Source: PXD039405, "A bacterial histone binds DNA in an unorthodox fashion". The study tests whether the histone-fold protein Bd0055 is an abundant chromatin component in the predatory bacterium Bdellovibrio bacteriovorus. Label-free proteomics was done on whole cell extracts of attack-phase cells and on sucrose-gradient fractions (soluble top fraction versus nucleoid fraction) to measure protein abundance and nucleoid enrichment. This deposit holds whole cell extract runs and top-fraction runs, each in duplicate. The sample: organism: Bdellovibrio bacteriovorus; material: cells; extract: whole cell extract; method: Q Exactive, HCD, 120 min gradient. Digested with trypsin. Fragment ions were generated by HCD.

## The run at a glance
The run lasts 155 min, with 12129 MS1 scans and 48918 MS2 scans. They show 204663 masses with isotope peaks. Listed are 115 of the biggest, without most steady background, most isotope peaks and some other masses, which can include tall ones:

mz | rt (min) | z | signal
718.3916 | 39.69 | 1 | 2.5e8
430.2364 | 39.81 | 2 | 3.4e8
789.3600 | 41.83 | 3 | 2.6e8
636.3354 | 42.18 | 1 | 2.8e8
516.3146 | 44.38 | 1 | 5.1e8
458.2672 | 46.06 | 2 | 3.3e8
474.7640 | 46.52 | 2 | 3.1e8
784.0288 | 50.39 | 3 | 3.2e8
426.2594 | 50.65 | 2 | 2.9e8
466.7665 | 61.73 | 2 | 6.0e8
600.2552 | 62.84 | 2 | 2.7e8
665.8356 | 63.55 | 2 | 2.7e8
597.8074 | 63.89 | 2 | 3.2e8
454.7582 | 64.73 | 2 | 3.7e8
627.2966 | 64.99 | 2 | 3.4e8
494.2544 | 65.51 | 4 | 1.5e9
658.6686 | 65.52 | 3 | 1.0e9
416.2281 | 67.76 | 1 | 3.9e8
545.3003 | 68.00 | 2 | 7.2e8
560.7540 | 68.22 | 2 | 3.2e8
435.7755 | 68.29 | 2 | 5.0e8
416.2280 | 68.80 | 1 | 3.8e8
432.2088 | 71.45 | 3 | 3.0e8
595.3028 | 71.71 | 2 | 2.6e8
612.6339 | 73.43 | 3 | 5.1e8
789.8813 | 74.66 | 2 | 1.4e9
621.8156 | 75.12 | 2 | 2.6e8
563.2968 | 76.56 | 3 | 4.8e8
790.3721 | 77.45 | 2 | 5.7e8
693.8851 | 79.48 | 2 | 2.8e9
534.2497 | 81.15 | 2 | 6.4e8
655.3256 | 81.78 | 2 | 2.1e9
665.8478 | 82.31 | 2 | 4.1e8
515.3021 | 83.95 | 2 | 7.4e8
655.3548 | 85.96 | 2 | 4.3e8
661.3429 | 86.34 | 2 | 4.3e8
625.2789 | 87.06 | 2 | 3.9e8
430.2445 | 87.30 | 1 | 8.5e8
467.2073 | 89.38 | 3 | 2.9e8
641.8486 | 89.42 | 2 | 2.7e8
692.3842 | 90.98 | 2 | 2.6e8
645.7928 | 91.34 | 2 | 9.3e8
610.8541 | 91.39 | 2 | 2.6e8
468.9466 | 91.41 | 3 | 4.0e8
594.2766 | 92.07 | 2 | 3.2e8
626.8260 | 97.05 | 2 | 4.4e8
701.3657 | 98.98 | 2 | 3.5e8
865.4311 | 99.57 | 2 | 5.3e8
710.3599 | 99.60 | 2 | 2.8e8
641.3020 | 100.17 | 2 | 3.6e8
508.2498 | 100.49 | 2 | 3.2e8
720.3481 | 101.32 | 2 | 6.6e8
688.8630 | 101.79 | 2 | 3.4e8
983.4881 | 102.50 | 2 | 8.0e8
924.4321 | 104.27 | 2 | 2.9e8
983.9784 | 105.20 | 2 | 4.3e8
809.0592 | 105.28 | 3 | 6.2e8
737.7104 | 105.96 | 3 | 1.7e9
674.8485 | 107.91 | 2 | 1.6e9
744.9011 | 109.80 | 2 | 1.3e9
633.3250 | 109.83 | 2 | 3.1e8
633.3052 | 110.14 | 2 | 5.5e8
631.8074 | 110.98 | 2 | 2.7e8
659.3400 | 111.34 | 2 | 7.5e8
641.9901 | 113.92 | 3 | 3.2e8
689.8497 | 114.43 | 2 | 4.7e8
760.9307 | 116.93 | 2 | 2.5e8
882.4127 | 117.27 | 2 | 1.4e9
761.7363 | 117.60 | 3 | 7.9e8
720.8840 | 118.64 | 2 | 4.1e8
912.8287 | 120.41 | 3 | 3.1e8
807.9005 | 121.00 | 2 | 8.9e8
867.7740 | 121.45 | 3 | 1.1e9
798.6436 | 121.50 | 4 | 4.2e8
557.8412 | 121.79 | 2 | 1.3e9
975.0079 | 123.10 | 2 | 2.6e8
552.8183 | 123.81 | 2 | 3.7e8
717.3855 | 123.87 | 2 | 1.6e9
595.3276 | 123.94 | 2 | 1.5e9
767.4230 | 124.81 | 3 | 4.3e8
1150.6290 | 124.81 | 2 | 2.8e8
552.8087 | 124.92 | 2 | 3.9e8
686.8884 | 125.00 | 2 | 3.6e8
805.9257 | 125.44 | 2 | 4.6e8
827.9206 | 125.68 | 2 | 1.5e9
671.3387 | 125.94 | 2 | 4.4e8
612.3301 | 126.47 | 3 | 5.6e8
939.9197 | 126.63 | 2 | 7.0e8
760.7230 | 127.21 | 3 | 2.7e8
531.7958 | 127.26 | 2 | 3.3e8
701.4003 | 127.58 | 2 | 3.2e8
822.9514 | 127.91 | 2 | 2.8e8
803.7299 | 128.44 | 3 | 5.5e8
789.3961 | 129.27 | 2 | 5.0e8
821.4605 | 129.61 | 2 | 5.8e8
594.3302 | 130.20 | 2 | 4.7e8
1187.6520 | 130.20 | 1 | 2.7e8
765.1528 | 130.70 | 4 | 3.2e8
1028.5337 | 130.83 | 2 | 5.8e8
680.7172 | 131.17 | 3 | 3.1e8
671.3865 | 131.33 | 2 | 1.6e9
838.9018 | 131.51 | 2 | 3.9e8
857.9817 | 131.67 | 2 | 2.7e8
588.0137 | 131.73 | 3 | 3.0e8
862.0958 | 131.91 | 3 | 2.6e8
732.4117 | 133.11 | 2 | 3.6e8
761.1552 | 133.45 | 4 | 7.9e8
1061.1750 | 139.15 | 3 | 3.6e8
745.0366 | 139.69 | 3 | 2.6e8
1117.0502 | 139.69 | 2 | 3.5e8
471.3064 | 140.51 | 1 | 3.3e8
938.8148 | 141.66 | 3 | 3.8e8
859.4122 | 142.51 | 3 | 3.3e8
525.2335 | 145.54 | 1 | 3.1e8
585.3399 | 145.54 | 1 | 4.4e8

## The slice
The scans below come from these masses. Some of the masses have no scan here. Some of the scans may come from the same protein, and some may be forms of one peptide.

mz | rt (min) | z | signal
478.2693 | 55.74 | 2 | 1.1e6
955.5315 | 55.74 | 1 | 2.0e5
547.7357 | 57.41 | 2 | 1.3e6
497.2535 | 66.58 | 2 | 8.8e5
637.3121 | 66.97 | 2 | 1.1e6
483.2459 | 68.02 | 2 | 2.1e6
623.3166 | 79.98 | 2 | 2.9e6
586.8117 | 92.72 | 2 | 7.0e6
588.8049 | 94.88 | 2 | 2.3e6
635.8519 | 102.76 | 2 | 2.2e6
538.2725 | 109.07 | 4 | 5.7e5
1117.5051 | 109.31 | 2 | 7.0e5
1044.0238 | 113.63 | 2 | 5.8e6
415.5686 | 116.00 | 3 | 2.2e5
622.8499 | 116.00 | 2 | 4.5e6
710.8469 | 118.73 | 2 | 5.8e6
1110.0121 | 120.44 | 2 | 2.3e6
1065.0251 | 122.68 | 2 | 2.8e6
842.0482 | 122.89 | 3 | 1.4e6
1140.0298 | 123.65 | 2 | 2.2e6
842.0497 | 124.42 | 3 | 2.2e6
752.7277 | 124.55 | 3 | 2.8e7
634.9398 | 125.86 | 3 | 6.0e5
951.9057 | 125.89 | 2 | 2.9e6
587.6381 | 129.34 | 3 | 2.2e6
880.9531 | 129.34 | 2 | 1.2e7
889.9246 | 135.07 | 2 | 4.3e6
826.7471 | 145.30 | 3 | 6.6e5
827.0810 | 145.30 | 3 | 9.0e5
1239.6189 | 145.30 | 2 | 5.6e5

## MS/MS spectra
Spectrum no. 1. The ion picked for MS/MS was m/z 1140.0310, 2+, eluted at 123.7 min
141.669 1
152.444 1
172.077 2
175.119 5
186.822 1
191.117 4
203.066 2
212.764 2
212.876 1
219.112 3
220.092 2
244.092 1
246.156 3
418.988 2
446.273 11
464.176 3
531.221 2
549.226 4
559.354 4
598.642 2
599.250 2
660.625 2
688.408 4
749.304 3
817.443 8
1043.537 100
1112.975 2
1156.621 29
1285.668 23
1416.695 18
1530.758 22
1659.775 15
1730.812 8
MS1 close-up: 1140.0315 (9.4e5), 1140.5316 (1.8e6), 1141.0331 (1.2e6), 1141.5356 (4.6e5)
Fragment matches: [(175.119, "y1+ +R"), (246.156, "y2+ +A"), (446.273, "y4+ +SL"), (559.354, "y5+ +I"), (688.408, "y6+ +E"), (817.443, "y7+ +E"), (1043.537, "y9+ +PE"), (1156.621, "y10+ +L"), (1285.668, "y11+ +E"), (1416.695, "y12+ +M"), (1530.758, "y13+ +N"), (1659.775, "y14+ +E"), (1730.812, "y15+ +A"), (219.112, "b2+ +AF"), (549.226, "b5+ +SDQ"), (749.304, "b7+ +AE"), (531.221, "b5-H2O+"), (191.117, "a2+"), (203.066, "internal SD"), (244.092, "internal DQ")]
Possible peptides:
1) AFSDQAENMELPEEEISLAR - confident
Source protein: Conserved two-component system, regulatory protein (Bd3366, Q6MI14)

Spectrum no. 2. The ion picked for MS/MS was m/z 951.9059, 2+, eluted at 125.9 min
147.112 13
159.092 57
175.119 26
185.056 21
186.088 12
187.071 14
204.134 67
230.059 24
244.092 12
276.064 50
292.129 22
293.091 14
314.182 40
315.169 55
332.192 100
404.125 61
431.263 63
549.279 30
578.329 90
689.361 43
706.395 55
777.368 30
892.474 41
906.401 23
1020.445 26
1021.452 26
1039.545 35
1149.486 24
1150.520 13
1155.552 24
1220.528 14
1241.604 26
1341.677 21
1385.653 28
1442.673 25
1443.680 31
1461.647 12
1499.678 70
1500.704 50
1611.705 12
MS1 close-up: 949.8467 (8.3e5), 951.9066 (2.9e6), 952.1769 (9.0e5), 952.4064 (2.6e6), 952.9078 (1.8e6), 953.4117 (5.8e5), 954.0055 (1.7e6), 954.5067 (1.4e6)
Fragment matches: [(147.112, "y1+ +K"), (204.134, "y2+ +G"), (332.192, "y3+ +Q"), (431.263, "y4+ +V"), (578.329, "y5+ +F"), (706.395, "y6+ +Q"), (892.474, "y7+ +W"), (1039.545, "y8+ +F"), (1241.604, "y10+ +SD"), (1385.653, "y12+ +GS"), (1442.673, "y13+ +G"), (1499.678, "y14+ +G"), (276.064, "b2+ +C[Carbamidomethyl]D"), (404.125, "b3+ +Q"), (314.182, "y3-H2O+"), (315.169, "y3-NH3+"), (689.361, "y6-NH3+"), (186.088, "internal QG"), (244.092, "internal DQ"), (159.092, "immonium W"), (1443.680, "y13+ M+1")]
Possible peptides:
1) C[Carbamidomethyl]DQGGGSSDFWQFVQGK - confident
Source protein: General secretory pathway protein K (Bd1587, Q6MMN9)
Likely co-fragmented peptide: GETQVTDQLTGYGQWEYQIQGNSAENENNSWTR (4+, m/z 951.68): y1+ 175.119, b2+ 187.071, y4+ 549.279, y6+ 777.368, y8+ 1020.445, y10+ 1220.528

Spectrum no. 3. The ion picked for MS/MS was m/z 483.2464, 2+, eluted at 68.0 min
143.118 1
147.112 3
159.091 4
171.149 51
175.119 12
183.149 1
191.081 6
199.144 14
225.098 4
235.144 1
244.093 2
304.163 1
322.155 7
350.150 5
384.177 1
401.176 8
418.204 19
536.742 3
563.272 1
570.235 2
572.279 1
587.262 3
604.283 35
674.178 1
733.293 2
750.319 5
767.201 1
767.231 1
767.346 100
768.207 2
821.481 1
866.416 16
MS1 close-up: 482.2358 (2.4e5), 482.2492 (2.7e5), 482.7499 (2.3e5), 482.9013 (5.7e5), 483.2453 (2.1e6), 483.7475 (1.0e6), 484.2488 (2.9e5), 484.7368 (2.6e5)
Fragment matches: [(175.119, "y1+ +R"), (304.163, "y2+ +E"), (418.204, "y3+ +N"), (604.283, "y4+ +W"), (767.346, "y5+ +Y"), (384.177, "y5++"), (866.416, "y6+ +V"), (199.144, "b2+ +VV"), (401.176, "y3-NH3+"), (587.262, "y4-NH3+"), (750.319, "y5-NH3+"), (171.149, "a2+"), (244.093, "internal NE"), (322.155, "internal YW-CO"), (350.150, "internal YW"), (159.091, "immonium W")]
Possible peptides:
1) VVYWNER - confident
Source protein: General secretory pathway protein K (Bd1587, Q6MMN9)

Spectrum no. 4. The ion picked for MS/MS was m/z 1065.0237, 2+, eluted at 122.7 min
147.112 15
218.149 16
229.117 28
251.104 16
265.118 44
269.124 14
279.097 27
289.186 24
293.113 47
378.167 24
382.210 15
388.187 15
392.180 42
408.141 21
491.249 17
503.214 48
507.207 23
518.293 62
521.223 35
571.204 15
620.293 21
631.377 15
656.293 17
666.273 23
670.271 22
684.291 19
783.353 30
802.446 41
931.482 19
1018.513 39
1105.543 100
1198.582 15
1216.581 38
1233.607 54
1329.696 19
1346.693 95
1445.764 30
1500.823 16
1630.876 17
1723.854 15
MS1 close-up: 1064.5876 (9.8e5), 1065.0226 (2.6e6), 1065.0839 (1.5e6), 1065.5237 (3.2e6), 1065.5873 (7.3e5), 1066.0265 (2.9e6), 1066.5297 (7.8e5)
Fragment matches: [(147.112, "y1+ +K"), (218.149, "y2+ +A"), (289.186, "y3+ +A"), (518.293, "y5+ +TQ"), (631.377, "y6+ +I"), (802.446, "y8+ +GN"), (931.482, "y9+ +E"), (1018.513, "y10+ +S"), (1105.543, "y11+ +S"), (1233.607, "y12+ +Q"), (1346.693, "y13+ +L"), (1445.764, "y14+ +V"), (1723.854, "y16+ +DY"), (293.113, "b2+ +EY"), (521.223, "b4+ +ID"), (684.291, "b5+ +Y"), (783.353, "b6+ +V"), (1198.582, "b10+"), (1216.581, "y12-NH3+"), (388.187, "b3-H2O+"), (503.214, "b4-H2O+"), (666.273, "b5-H2O+"), (265.118, "a2+"), (656.293, "a5+"), (229.117, "internal ID"), (251.104, "internal DY-CO"), (279.097, "internal DY"), (378.167, "internal DYV"), (392.180, "internal YID"), (491.249, "internal IDYV")]
Possible peptides:
1) EYIDYVLQSSEGNITQAAK - confident
Source protein: Conserved two-component system, regulatory protein (Bd3366, Q6MI14)

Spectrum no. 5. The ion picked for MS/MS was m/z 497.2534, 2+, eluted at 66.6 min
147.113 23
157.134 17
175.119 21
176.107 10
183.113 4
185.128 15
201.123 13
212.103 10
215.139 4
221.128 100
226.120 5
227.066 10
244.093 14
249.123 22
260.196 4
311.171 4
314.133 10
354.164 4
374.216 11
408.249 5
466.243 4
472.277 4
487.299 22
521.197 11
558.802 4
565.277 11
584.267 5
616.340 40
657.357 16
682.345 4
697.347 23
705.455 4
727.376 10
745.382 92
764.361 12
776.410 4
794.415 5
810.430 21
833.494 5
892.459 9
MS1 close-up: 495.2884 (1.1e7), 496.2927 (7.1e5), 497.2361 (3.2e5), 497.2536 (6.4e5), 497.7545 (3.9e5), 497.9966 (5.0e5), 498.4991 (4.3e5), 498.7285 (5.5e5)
Fragment matches: [(175.119, "y1+ +R"), (374.216, "y3+ +AQ"), (487.299, "y4+ +L"), (616.340, "y5+ +E"), (745.382, "y6+ +E"), (892.459, "y7+ +F"), (249.123, "b2+ +TF"), (727.376, "y6-H2O+"), (221.128, "a2+"), (157.134, "internal LA-CO"), (185.128, "internal LA")]
Possible peptides:
1) TFEELAQR - confident
Source protein: peptidylprolyl isomerase (prsA, Q6MR41)

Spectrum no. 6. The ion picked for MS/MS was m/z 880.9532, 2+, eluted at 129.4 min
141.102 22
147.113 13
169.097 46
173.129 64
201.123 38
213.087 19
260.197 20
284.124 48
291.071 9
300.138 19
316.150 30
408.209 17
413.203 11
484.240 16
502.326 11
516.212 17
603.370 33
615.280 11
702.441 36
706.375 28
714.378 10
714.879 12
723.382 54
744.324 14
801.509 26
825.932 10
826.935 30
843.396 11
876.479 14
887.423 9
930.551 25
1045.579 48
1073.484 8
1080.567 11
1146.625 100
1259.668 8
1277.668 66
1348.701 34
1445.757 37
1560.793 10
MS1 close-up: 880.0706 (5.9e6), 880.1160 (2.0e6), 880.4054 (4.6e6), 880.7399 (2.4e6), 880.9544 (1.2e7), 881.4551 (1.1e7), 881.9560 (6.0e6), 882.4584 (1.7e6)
Fragment matches: [(147.113, "y1+ +K"), (260.197, "y2+ +I"), (502.326, "y4+ +EI"), (603.370, "y5+ +T"), (702.441, "y6+ +V"), (801.509, "y7+ +V"), (930.551, "y8+ +E"), (1045.579, "y9+ +D"), (1146.625, "y10+ +T"), (1277.668, "y11+ +M"), (1348.701, "y12+ +A"), (1445.757, "y13+ +P"), (723.382, "y13++"), (1560.793, "y14+ +D"), (201.123, "b2+ +SL"), (316.150, "b3+ +D"), (413.203, "b4+ +P"), (484.240, "b5+ +A"), (615.280, "b6+ +M"), (714.378, "y13-H2O++"), (173.129, "a2+"), (141.102, "internal PA-CO"), (169.097, "internal PA"), (213.087, "internal DP"), (284.124, "internal DPA"), (300.138, "internal PAM"), (516.212, "internal PAMTD"), (714.879, "y13-H2O++ M+1")]
Possible peptides:
1) SLDPAMTDEVVTEIIK - confident
Source protein: General secretory pathway protein K (Bd1587, Q6MMN9)

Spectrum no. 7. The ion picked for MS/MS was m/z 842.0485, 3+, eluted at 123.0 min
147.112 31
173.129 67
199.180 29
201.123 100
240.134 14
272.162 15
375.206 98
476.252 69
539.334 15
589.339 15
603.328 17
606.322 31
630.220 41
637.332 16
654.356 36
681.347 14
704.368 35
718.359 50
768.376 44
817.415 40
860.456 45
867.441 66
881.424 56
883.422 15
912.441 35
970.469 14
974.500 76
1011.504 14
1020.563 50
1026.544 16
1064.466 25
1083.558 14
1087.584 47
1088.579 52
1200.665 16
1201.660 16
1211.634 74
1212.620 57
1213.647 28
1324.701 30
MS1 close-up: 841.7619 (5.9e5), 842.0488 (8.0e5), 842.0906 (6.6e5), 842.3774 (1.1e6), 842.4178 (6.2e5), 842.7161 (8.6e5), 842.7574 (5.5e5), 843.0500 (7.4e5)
Fragment matches: [(603.328, "y5+"), (718.359, "y6+ +D"), (881.424, "y7+ +Y"), (637.332, "b6+"), (768.376, "b7+ +M"), (867.441, "b8+ +V"), (539.334, "y5-CH4SO+"), (654.356, "y6-CH4SO+"), (240.134, "b3-H2O+")]
Possible peptides:
1) SVAELHMVPGMNDDFYDLM[Oxidation]APR - probable
Source protein: General secretory pathway protein K (Bd1587, Q6MMN9)

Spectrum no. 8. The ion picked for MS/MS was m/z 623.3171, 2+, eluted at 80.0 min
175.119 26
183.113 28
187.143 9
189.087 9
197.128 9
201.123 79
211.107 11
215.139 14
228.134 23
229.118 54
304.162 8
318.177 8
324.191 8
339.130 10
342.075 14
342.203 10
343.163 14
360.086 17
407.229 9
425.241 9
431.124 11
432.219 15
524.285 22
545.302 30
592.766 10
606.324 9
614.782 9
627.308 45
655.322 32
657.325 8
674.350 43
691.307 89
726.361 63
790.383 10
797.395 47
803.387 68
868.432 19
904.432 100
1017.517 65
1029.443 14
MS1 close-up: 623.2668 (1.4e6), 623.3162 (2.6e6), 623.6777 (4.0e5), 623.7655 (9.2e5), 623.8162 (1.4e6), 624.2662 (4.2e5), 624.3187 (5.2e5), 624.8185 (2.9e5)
Fragment matches: [(175.119, "y1+ +R"), (304.162, "y2+ +E"), (432.219, "y3+ +Q"), (545.302, "y4+ +L"), (674.350, "y5+ +E"), (803.387, "y6+ +E"), (904.432, "y7+ +T"), (1017.517, "y8+ +L"), (229.118, "b2+ +EV"), (342.203, "b3+ +L"), (657.325, "y5-NH3+"), (211.107, "b2-H2O+"), (324.191, "b3-H2O+"), (425.241, "b4-H2O+"), (201.123, "a2+"), (187.143, "internal LT-CO"), (197.128, "internal LT-H2O"), (215.139, "internal LT")]
Possible peptides:
1) EVLTEELQER - confident
Source protein: Conserved two-component system, regulatory protein (Bd3366, Q6MI14)

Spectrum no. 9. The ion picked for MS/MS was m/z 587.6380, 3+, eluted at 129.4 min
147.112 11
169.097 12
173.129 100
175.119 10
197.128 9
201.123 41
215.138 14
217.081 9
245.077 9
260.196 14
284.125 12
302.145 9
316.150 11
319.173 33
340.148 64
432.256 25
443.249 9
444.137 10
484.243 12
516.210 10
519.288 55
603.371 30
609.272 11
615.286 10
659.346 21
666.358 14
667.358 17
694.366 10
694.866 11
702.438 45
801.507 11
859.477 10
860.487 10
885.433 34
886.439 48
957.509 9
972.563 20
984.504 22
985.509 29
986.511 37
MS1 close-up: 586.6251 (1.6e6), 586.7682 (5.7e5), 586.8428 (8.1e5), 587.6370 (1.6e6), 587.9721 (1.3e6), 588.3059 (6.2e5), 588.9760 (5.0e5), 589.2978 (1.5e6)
Same neutral mass as scan 6, at another charge and at about the same time. The peaks in common include that scan's b3+, b5+, b6+, y1+, y2+, y5+, y6+ and y7+.
Fragment matches: [(147.112, "y1+ +K"), (260.196, "y2+ +I"), (603.371, "y5+ +TEI"), (702.438, "y6+ +V"), (801.507, "y7+ +V"), (201.123, "b2+ +SL"), (316.150, "b3+ +D"), (484.243, "b5+ +PA"), (615.286, "b6+ +M"), (173.129, "a2+"), (284.125, "internal DPA"), (443.249, "internal VTEI"), (516.210, "internal PAMTD")]
Possible peptides:
1) SLDPAMTDEVVTEIIK - confident
Source protein: General secretory pathway protein K (Bd1587, Q6MMN9)

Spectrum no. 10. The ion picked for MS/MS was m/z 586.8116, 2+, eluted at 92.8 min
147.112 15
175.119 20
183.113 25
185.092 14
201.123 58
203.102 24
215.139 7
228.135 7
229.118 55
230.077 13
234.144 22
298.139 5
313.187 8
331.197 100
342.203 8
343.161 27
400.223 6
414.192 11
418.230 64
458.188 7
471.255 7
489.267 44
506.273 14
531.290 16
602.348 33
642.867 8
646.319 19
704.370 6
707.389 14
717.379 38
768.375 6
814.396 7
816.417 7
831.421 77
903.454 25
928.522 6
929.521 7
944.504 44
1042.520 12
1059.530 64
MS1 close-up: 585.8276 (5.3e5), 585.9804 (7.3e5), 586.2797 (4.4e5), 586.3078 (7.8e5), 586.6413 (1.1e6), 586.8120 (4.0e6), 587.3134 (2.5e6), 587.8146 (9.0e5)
Fragment matches: [(147.112, "y1+ +K"), (234.144, "y2+ +S"), (331.197, "y3+ +P"), (418.230, "y4+ +S"), (489.267, "y5+ +A"), (602.348, "y6+ +L"), (717.379, "y7+ +D"), (831.421, "y8+ +N"), (944.504, "y9+ +L"), (1059.530, "y10+ +D"), (229.118, "b2+ +ID"), (342.203, "b3+ +L"), (313.187, "y3-H2O+"), (400.223, "y4-H2O+"), (471.255, "y5-H2O+"), (814.396, "y8-NH3+"), (201.123, "a2+"), (185.092, "internal SP"), (228.135, "internal LN"), (230.077, "internal ND"), (343.161, "internal DLN"), (458.188, "internal DLND")]
Possible peptides:
1) IDLNDLASPSK - possible
2) IDINDLASPSK - possible
I/L variants: identical fragment masses.
Source protein: General secretory pathway protein K (Bd1587, Q6MMN9)
Likely co-fragmented peptide: TEGDKPILSGIDNLER (3+, m/z 586.31): y1+ 175.119, y4+ 531.290, y5+ 646.319, y7+ 816.417, y8+ 903.454

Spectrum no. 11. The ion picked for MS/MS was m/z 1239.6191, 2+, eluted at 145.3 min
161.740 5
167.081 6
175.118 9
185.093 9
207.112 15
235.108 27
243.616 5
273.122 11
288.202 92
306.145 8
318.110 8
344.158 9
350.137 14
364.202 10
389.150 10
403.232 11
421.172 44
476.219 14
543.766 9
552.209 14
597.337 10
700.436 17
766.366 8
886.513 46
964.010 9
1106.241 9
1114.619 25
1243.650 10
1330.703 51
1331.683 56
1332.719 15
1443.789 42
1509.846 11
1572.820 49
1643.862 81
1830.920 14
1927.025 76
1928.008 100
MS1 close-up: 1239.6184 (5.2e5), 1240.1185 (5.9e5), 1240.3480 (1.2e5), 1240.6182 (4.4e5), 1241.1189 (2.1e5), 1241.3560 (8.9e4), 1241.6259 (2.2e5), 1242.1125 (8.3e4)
Fragment matches: [(175.118, "y1+ +R"), (288.202, "y2+ +L"), (403.232, "y3+ +D"), (700.436, "y6+ +ALL"), (886.513, "y7+ +W"), (1114.619, "y9+ +ID"), (1243.650, "y10+ +E"), (1330.703, "y11+ +S"), (1443.789, "y12+ +L"), (1572.820, "y13+ +E"), (1643.862, "y14+ +A"), (1927.025, "y17+ +PSV"), (964.010, "y17++"), (235.108, "b2+ +AY"), (306.145, "b3+ +A"), (421.172, "b4+ +D"), (552.209, "b5+ +M"), (207.112, "a2+"), (167.081, "internal PS-H2O"), (185.093, "internal PS"), (318.110, "internal ADM"), (350.137, "internal YAD")]
Possible peptides:
1) AYADMPSVAELSEIDWALLDLR - confident
Source protein: Conserved two-component system, regulatory protein (Bd3366, Q6MI14)

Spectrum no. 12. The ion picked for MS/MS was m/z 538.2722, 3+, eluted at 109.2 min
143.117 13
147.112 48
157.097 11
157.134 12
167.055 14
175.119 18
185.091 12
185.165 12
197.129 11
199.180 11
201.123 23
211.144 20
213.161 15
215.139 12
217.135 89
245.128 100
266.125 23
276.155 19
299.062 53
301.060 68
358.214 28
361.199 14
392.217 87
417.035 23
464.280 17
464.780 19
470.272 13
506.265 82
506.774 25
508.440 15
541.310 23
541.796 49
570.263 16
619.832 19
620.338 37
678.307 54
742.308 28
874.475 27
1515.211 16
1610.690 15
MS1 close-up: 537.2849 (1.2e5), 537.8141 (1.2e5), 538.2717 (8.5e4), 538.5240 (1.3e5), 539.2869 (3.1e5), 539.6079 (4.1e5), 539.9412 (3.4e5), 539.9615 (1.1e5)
Fragment matches: none made
Possible peptides: unassigned

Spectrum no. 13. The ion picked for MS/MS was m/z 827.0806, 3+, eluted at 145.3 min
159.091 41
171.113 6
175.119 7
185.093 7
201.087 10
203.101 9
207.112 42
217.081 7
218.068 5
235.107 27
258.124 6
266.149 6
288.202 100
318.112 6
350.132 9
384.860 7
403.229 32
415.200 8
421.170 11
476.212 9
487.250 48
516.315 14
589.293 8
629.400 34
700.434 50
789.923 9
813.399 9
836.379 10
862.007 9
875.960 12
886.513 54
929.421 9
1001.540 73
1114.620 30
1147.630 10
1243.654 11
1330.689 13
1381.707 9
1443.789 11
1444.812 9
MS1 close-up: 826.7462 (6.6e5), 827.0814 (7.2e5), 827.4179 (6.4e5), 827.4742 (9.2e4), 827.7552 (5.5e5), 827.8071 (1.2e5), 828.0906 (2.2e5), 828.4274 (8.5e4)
Fragment matches: [(175.119, "y1+ +R"), (288.202, "y2+ +L"), (403.229, "y3+ +D"), (516.315, "y4+ +L"), (629.400, "y5+ +L"), (700.434, "y6+ +A"), (886.513, "y7+ +W"), (1001.540, "y8+ +D"), (1114.620, "y9+ +I"), (1243.654, "y10+ +E"), (1330.689, "y11+ +S"), (1443.789, "y12+ +L"), (235.107, "b2+ +AY"), (421.170, "b4+ +AD"), (207.112, "a2+"), (171.113, "internal VA"), (185.093, "internal PS"), (201.087, "internal AE"), (217.081, "internal SE"), (258.124, "internal WA"), (318.112, "internal ADM"), (350.132, "internal YAD"), (415.200, "internal IDW"), (159.091, "immonium W")]
Possible peptides:
1) AYADMPSVAELSEIDWALLDLR as its M+1 isotope - confident
Source protein: Conserved two-component system, regulatory protein (Bd3366, Q6MI14)

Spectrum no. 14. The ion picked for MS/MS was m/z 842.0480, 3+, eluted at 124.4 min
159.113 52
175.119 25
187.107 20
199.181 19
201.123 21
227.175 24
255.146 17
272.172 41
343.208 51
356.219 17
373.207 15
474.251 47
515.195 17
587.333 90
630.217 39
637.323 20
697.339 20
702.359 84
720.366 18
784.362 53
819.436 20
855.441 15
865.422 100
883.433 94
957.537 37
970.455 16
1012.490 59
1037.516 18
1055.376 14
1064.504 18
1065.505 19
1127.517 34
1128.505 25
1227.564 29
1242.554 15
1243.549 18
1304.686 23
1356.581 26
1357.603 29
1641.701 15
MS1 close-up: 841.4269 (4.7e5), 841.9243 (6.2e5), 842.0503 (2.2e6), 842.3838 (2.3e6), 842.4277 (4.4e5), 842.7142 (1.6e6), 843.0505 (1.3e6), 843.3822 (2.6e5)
Fragment matches: [(175.119, "y1+ +R"), (272.172, "y2+ +P"), (343.208, "y3+ +A"), (474.251, "y4+ +M"), (587.333, "y5+ +L"), (702.359, "y6+ +D"), (865.422, "y7+ +Y"), (1012.490, "y8+ +F"), (1127.517, "y9+ +D"), (1242.554, "y10+ +D"), (1356.581, "y11+ +N"), (1641.701, "y14+ +PGM"), (187.107, "b2+ +SV"), (637.323, "b6+"), (784.362, "b7+ +M[Oxidation]"), (883.433, "b8+ +V"), (1037.516, "b10+ +PG"), (255.146, "y2-NH3+"), (720.366, "b7-CH4SO+"), (819.436, "b8-CH4SO+"), (159.113, "a2+"), (855.441, "a8+"), (630.217, "internal PGMNDD"), (1243.549, "y10+ M+1")]
Possible peptides:
1) SVAELHM[Oxidation]VPGMNDDFYDLMAPR - confident
Source protein: General secretory pathway protein K (Bd1587, Q6MMN9)

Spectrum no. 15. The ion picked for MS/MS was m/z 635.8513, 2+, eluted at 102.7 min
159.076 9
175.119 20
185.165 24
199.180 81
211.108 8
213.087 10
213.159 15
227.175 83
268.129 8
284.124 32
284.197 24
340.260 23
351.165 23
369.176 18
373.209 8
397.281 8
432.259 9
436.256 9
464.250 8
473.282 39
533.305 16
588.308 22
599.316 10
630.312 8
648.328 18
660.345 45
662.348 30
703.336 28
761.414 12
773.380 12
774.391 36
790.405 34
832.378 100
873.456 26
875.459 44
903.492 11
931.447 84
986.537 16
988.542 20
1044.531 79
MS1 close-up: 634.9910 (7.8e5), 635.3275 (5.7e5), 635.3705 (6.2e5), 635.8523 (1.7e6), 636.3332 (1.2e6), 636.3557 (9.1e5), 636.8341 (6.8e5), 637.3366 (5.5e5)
Fragment matches: [(175.119, "y1+ +R"), (473.282, "y4+ +QGL"), (588.308, "y5+ +D"), (703.336, "y6+ +D"), (832.378, "y7+ +E"), (931.447, "y8+ +V"), (1044.531, "y9+ +L"), (227.175, "b2+ +LL"), (340.260, "b3+ +L"), (199.180, "a2+"), (185.165, "internal LV-CO"), (213.159, "internal LV")]
Possible peptides:
1) LLLVEDDQGLR - confident
Source protein: Conserved two-component system, regulatory protein (Bd3366, Q6MI14)
Likely co-fragmented peptide: DPALNLSGTLDR (2+, m/z 636.33): b2+ 213.087, b3+ 284.124, y6+ 648.328, y7+ 761.414, y8+ 875.459, y9+ 988.542

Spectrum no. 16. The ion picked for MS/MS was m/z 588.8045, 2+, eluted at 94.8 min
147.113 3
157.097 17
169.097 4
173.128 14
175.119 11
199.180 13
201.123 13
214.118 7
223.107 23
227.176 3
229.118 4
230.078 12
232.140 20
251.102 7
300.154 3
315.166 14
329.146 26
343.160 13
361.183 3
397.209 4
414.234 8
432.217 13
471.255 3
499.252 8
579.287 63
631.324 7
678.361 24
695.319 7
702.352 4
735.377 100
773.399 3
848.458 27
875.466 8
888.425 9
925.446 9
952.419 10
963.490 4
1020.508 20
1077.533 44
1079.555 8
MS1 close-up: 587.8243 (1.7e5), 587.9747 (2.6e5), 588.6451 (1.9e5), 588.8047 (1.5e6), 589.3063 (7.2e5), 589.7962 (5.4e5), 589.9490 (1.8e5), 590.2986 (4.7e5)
Fragment matches: [(175.119, "y1+ +R"), (232.140, "y2+ +G"), (361.183, "y3+ +E"), (432.217, "y4+ +A"), (579.287, "y5+ +F"), (678.361, "y6+ +V"), (735.377, "y7+ +G"), (848.458, "y8+ +L"), (963.490, "y9+ +D"), (1020.508, "y10+ +G"), (1077.533, "y11+ +G"), (157.097, "b2+ +VG"), (214.118, "b3+ +G"), (329.146, "b4+ +D"), (499.252, "b6+ +LG"), (471.255, "a6+"), (201.123, "internal DL-CO"), (229.118, "internal DL"), (230.078, "internal GGD"), (343.160, "internal GGDL")]
Possible peptides:
1) VGGDLGVFAEGR - confident
Source protein: peptidylprolyl isomerase (prsA, Q6MR41)

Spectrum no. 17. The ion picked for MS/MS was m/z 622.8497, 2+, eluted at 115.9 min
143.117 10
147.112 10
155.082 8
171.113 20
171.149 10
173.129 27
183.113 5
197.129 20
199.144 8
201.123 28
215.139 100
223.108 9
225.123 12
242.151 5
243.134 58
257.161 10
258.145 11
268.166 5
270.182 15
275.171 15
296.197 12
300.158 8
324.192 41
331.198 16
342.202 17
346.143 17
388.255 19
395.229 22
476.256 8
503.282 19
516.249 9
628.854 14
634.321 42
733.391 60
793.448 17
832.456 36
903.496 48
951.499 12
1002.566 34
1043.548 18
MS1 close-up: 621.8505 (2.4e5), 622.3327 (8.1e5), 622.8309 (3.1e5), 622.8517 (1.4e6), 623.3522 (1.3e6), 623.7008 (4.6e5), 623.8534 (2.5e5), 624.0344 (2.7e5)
Fragment matches: [(147.112, "y1+ +K"), (275.171, "y2+ +Q"), (388.255, "y3+ +L"), (503.282, "y4+ +D"), (634.321, "y5+ +M"), (733.391, "y6+ +V"), (832.456, "y7+ +V"), (903.496, "y8+ +A"), (1002.566, "y9+ +V"), (243.134, "b2+ +EI"), (342.202, "b3+ +V"), (257.161, "y2-H2O+"), (258.145, "y2-NH3+"), (225.123, "b2-H2O+"), (324.192, "b3-H2O+"), (395.229, "b4-H2O+"), (215.139, "a2+"), (143.117, "internal VA-CO"), (171.113, "internal VA"), (171.149, "internal VV-CO"), (199.144, "internal VV"), (242.151, "internal LQ"), (270.182, "internal VAV"), (346.143, "internal VMD")]
Possible peptides:
1) EIVAVVMDLQK - confident
Source protein: General secretory pathway protein K (Bd1587, Q6MMN9)

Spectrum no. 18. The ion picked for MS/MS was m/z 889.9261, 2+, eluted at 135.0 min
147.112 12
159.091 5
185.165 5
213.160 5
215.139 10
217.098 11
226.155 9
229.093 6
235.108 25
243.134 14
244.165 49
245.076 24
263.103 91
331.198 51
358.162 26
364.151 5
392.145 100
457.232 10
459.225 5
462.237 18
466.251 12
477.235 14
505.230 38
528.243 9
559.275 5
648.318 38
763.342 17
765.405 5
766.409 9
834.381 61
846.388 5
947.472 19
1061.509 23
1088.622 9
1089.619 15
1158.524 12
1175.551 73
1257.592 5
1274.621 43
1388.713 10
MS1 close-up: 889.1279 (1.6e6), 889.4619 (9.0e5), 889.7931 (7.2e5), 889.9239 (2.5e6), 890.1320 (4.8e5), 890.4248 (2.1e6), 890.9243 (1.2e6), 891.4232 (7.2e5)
Fragment matches: [(147.112, "y1+ +K"), (244.165, "y2+ +P"), (331.198, "y3+ +S"), (462.237, "y4+ +M"), (648.318, "y5+ +W"), (763.342, "y6+ +D"), (834.381, "y7+ +A"), (947.472, "y8+ +I"), (1061.509, "y9+ +N"), (1175.551, "y10+ +N"), (1274.621, "y11+ +V"), (263.103, "b2+ +FD"), (392.145, "b3+ +E"), (505.230, "b4+ +L"), (226.155, "y2-H2O+"), (1158.524, "y10-NH3+"), (1257.592, "y11-NH3+"), (235.108, "a2+"), (364.151, "a3+"), (477.235, "a4+"), (185.165, "internal LV-CO"), (213.160, "internal LV"), (215.139, "internal EL-CO"), (229.093, "internal NN"), (243.134, "internal EL"), (245.076, "internal DE"), (358.162, "internal DEL"), (457.232, "internal DELV"), (159.091, "immonium W")]
Possible peptides:
1) FDELVNNIADWMSPK - confident
Source protein: General secretory pathway protein K (Bd1587, Q6MMN9)

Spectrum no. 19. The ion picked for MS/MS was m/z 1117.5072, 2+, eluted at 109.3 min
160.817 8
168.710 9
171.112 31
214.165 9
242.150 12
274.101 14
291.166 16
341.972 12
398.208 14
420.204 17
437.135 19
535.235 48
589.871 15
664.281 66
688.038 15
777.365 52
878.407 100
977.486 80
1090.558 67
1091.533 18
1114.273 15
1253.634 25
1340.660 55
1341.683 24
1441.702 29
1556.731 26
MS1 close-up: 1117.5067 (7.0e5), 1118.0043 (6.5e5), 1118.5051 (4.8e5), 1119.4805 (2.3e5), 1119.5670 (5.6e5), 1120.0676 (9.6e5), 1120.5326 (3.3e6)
Fragment matches: [(291.166, "y3+ +GSK"), (420.204, "y4+ +E"), (535.235, "y5+ +D"), (664.281, "y6+ +E"), (777.365, "y7+ +I"), (878.407, "y8+ +T"), (977.486, "y9+ +V"), (1090.558, "y10+ +I"), (1253.634, "y11+ +Y"), (1340.660, "y12+ +S"), (1441.702, "y13+ +T"), (1556.731, "y14+ +D"), (171.112, "b2+ +AV"), (242.150, "b3+ +A"), (274.101, "internal ADS"), (437.135, "internal DSSM[Oxidation]")]
Possible peptides:
1) AVADSSM[Oxidation]DTSYIVTIEDEGSK - confident
Source protein: General secretory pathway protein K (Bd1587, Q6MMN9)

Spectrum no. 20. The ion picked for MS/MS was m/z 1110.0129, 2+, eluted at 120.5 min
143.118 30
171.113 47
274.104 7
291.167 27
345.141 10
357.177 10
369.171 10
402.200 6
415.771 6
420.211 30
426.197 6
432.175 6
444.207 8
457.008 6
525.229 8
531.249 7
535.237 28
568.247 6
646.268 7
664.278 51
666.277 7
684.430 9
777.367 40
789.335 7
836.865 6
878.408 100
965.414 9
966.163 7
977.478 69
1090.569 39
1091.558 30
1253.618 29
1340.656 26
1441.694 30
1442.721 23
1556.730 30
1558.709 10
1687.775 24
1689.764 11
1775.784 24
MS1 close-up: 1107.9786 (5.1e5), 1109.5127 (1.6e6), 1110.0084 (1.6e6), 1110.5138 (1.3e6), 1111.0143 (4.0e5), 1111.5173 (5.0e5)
Fragment matches: [(291.167, "y3+ +GSK"), (420.211, "y4+ +E"), (535.237, "y5+ +D"), (664.278, "y6+ +E"), (777.367, "y7+ +I"), (878.408, "y8+ +T"), (977.478, "y9+ +V"), (1090.569, "y10+ +I"), (1253.618, "y11+ +Y"), (1340.656, "y12+ +S"), (1441.694, "y13+ +T"), (1556.730, "y14+ +D"), (1687.775, "y15+ +M"), (171.113, "b2+ +AV"), (357.177, "b4+ +AD"), (444.207, "b5+ +S"), (402.200, "y4-H2O+"), (646.268, "y6-H2O+"), (426.197, "b5-H2O+"), (143.118, "a2+"), (274.104, "internal ADS")]
Possible peptides:
1) AVADSSMDTSYIVTIEDEGSK as its M+1 isotope - confident
Source protein: General secretory pathway protein K (Bd1587, Q6MMN9)

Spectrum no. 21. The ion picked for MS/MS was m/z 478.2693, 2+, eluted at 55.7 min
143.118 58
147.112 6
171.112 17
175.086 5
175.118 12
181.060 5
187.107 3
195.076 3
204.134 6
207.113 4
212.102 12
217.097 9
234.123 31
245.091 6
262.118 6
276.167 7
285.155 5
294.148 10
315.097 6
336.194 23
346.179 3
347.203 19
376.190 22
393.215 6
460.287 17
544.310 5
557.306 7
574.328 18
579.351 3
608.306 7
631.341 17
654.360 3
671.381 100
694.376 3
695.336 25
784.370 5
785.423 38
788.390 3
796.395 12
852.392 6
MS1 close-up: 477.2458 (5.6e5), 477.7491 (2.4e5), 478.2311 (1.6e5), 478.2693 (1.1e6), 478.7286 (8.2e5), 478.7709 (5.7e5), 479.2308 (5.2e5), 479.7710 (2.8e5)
Fragment matches: [(175.118, "y1+ +R"), (276.167, "y2+ +T"), (347.203, "y3+ +A"), (460.287, "y4+ +I"), (574.328, "y5+ +N"), (671.381, "y6+ +P"), (336.194, "y6++"), (785.423, "y7+ +N"), (393.215, "y7++"), (171.112, "b2+ +GI"), (285.155, "b3+ +N"), (557.306, "y5-NH3+"), (654.360, "y6-NH3+"), (143.118, "a2+"), (212.102, "internal NP")]
Possible peptides:
1) GINPNIATR - confident
Source protein: General secretory pathway protein K (Bd1587, Q6MMN9)

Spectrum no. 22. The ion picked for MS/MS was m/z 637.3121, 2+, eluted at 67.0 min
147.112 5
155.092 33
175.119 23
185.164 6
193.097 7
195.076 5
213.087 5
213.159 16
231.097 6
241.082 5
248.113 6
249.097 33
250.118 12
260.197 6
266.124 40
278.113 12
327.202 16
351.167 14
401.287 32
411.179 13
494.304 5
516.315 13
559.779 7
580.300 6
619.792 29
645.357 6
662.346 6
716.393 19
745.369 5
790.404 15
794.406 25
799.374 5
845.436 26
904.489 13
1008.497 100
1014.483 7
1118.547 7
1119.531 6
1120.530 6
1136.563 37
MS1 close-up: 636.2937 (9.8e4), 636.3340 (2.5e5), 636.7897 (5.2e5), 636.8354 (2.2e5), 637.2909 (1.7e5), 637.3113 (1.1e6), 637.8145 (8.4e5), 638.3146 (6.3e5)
Fragment matches: [(175.119, "y1+ +R"), (401.287, "y3+ +IL"), (516.315, "y4+ +D"), (645.357, "y5+ +E"), (716.393, "y6+ +A"), (845.436, "y7+ +E"), (1008.497, "y8+ +Y"), (1136.563, "y9+ +Q"), (266.124, "b2+ +HQ"), (1118.547, "y9-H2O+"), (1119.531, "y9-NH3+"), (559.779, "y9-H2O++"), (248.113, "b2-H2O+"), (249.097, "b2-NH3+"), (411.179, "b3-H2O+"), (1120.530, "y9-NH3+ M+1")]
Possible peptides:
1) HQYEAEDILR - confident
Source protein: peptidylprolyl isomerase (prsA, Q6MR41)

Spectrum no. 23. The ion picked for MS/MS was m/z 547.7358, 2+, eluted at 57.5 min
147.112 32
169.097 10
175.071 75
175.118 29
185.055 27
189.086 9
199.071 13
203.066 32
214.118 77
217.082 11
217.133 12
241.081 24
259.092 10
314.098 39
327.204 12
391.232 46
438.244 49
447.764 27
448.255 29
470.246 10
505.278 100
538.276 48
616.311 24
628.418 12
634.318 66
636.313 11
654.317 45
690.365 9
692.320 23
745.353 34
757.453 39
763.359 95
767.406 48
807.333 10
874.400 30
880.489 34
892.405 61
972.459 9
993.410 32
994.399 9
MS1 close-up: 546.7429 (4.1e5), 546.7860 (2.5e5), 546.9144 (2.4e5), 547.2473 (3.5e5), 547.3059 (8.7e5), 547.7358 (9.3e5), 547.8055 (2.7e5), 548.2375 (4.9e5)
Fragment matches: [(147.112, "y1+ +K"), (391.232, "y3+ +PF"), (448.255, "y4+ +G"), (505.278, "y5+ +G"), (634.318, "y6+ +E"), (763.359, "y7+ +E"), (892.405, "y8+ +E"), (203.066, "b2+ +DS"), (616.311, "y6-H2O+"), (745.353, "y7-H2O+"), (874.400, "y8-H2O+"), (185.055, "b2-H2O+"), (314.098, "b3-H2O+"), (175.071, "a2+"), (189.086, "internal SE-CO"), (199.071, "internal SE-H2O"), (217.082, "internal SE"), (241.081, "internal EE-H2O"), (259.092, "internal EE")]
Possible peptides:
1) DSEEEGGPFK - confident
Source protein: General secretory pathway protein K (Bd1587, Q6MMN9)

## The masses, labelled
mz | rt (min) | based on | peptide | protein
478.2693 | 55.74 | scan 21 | GINPNIATR | General secretory pathway protein K (Q6MMN9)
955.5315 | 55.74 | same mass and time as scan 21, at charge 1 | GINPNIATR | General secretory pathway protein K (Q6MMN9)
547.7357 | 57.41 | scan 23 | DSEEEGGPFK | General secretory pathway protein K (Q6MMN9)
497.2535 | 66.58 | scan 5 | TFEELAQR | prsA
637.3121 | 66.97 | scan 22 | HQYEAEDILR | prsA
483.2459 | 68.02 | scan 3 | VVYWNER | General secretory pathway protein K (Q6MMN9)
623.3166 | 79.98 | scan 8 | EVLTEELQER | Conserved two-component system, regulatory protein (Q6MI14)
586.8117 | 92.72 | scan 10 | IDLNDLASPSK (I or L uncertain) | General secretory pathway protein K (Q6MMN9)
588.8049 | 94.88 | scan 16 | VGGDLGVFAEGR | prsA
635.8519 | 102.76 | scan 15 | LLLVEDDQGLR | Conserved two-component system, regulatory protein (Q6MI14)
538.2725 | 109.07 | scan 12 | unknown | -
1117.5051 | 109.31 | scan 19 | AVADSSM[Oxidation]DTSYIVTIEDEGSK | General secretory pathway protein K (Q6MMN9)
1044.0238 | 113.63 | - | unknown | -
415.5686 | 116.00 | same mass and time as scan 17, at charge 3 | EIVAVVMDLQK | General secretory pathway protein K (Q6MMN9)
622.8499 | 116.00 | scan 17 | EIVAVVMDLQK | General secretory pathway protein K (Q6MMN9)
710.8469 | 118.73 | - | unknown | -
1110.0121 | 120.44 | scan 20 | AVADSSMDTSYIVTIEDEGSK as its M+1 isotope | General secretory pathway protein K (Q6MMN9)
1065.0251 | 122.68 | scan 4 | EYIDYVLQSSEGNITQAAK | Conserved two-component system, regulatory protein (Q6MI14)
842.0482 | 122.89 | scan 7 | SVAELHMVPGMNDDFYDLM[Oxidation]APR | General secretory pathway protein K (Q6MMN9)
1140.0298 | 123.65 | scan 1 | AFSDQAENMELPEEEISLAR | Conserved two-component system, regulatory protein (Q6MI14)
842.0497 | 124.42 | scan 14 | SVAELHM[Oxidation]VPGMNDDFYDLMAPR | General secretory pathway protein K (Q6MMN9)
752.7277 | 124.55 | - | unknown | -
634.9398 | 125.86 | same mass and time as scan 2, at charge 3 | C[Carbamidomethyl]DQGGGSSDFWQFVQGK | General secretory pathway protein K (Q6MMN9)
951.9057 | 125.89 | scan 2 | C[Carbamidomethyl]DQGGGSSDFWQFVQGK | General secretory pathway protein K (Q6MMN9)
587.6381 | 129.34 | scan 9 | SLDPAMTDEVVTEIIK | General secretory pathway protein K (Q6MMN9)
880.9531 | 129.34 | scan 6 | SLDPAMTDEVVTEIIK | General secretory pathway protein K (Q6MMN9)
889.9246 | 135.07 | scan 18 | FDELVNNIADWMSPK | General secretory pathway protein K (Q6MMN9)
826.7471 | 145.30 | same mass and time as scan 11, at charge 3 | AYADMPSVAELSEIDWALLDLR | Conserved two-component system, regulatory protein (Q6MI14)
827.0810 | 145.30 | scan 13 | AYADMPSVAELSEIDWALLDLR as its M+1 isotope | Conserved two-component system, regulatory protein (Q6MI14)
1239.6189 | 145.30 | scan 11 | AYADMPSVAELSEIDWALLDLR | Conserved two-component system, regulatory protein (Q6MI14)

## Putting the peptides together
- Scans 1, 4, 8, 11, 13 and 15: 5 peptides of Conserved two-component system, regulatory protein (Bd3366, Q6MI14). These scans cover residues 8-28, 34-55, 113-132 and 136-154 of its 174 residues.
- Scans 2, 3, 6, 7, 9, 10, 14, 17, 18, 19, 20, 21 and 23: 10 peptides of General secretory pathway protein K (Bd1587, Q6MMN9). These scans cover residues 101-132, 165-179, 212-233, 241-249, 254-269, 272-298, 333-343 and 405-411 of its 411 residues.
- Scans 5, 16 and 22: 3 peptides of peptidylprolyl isomerase (prsA, Q6MR41). These scans cover residues 12-21, 28-35 and 44-55 of its 90 residues.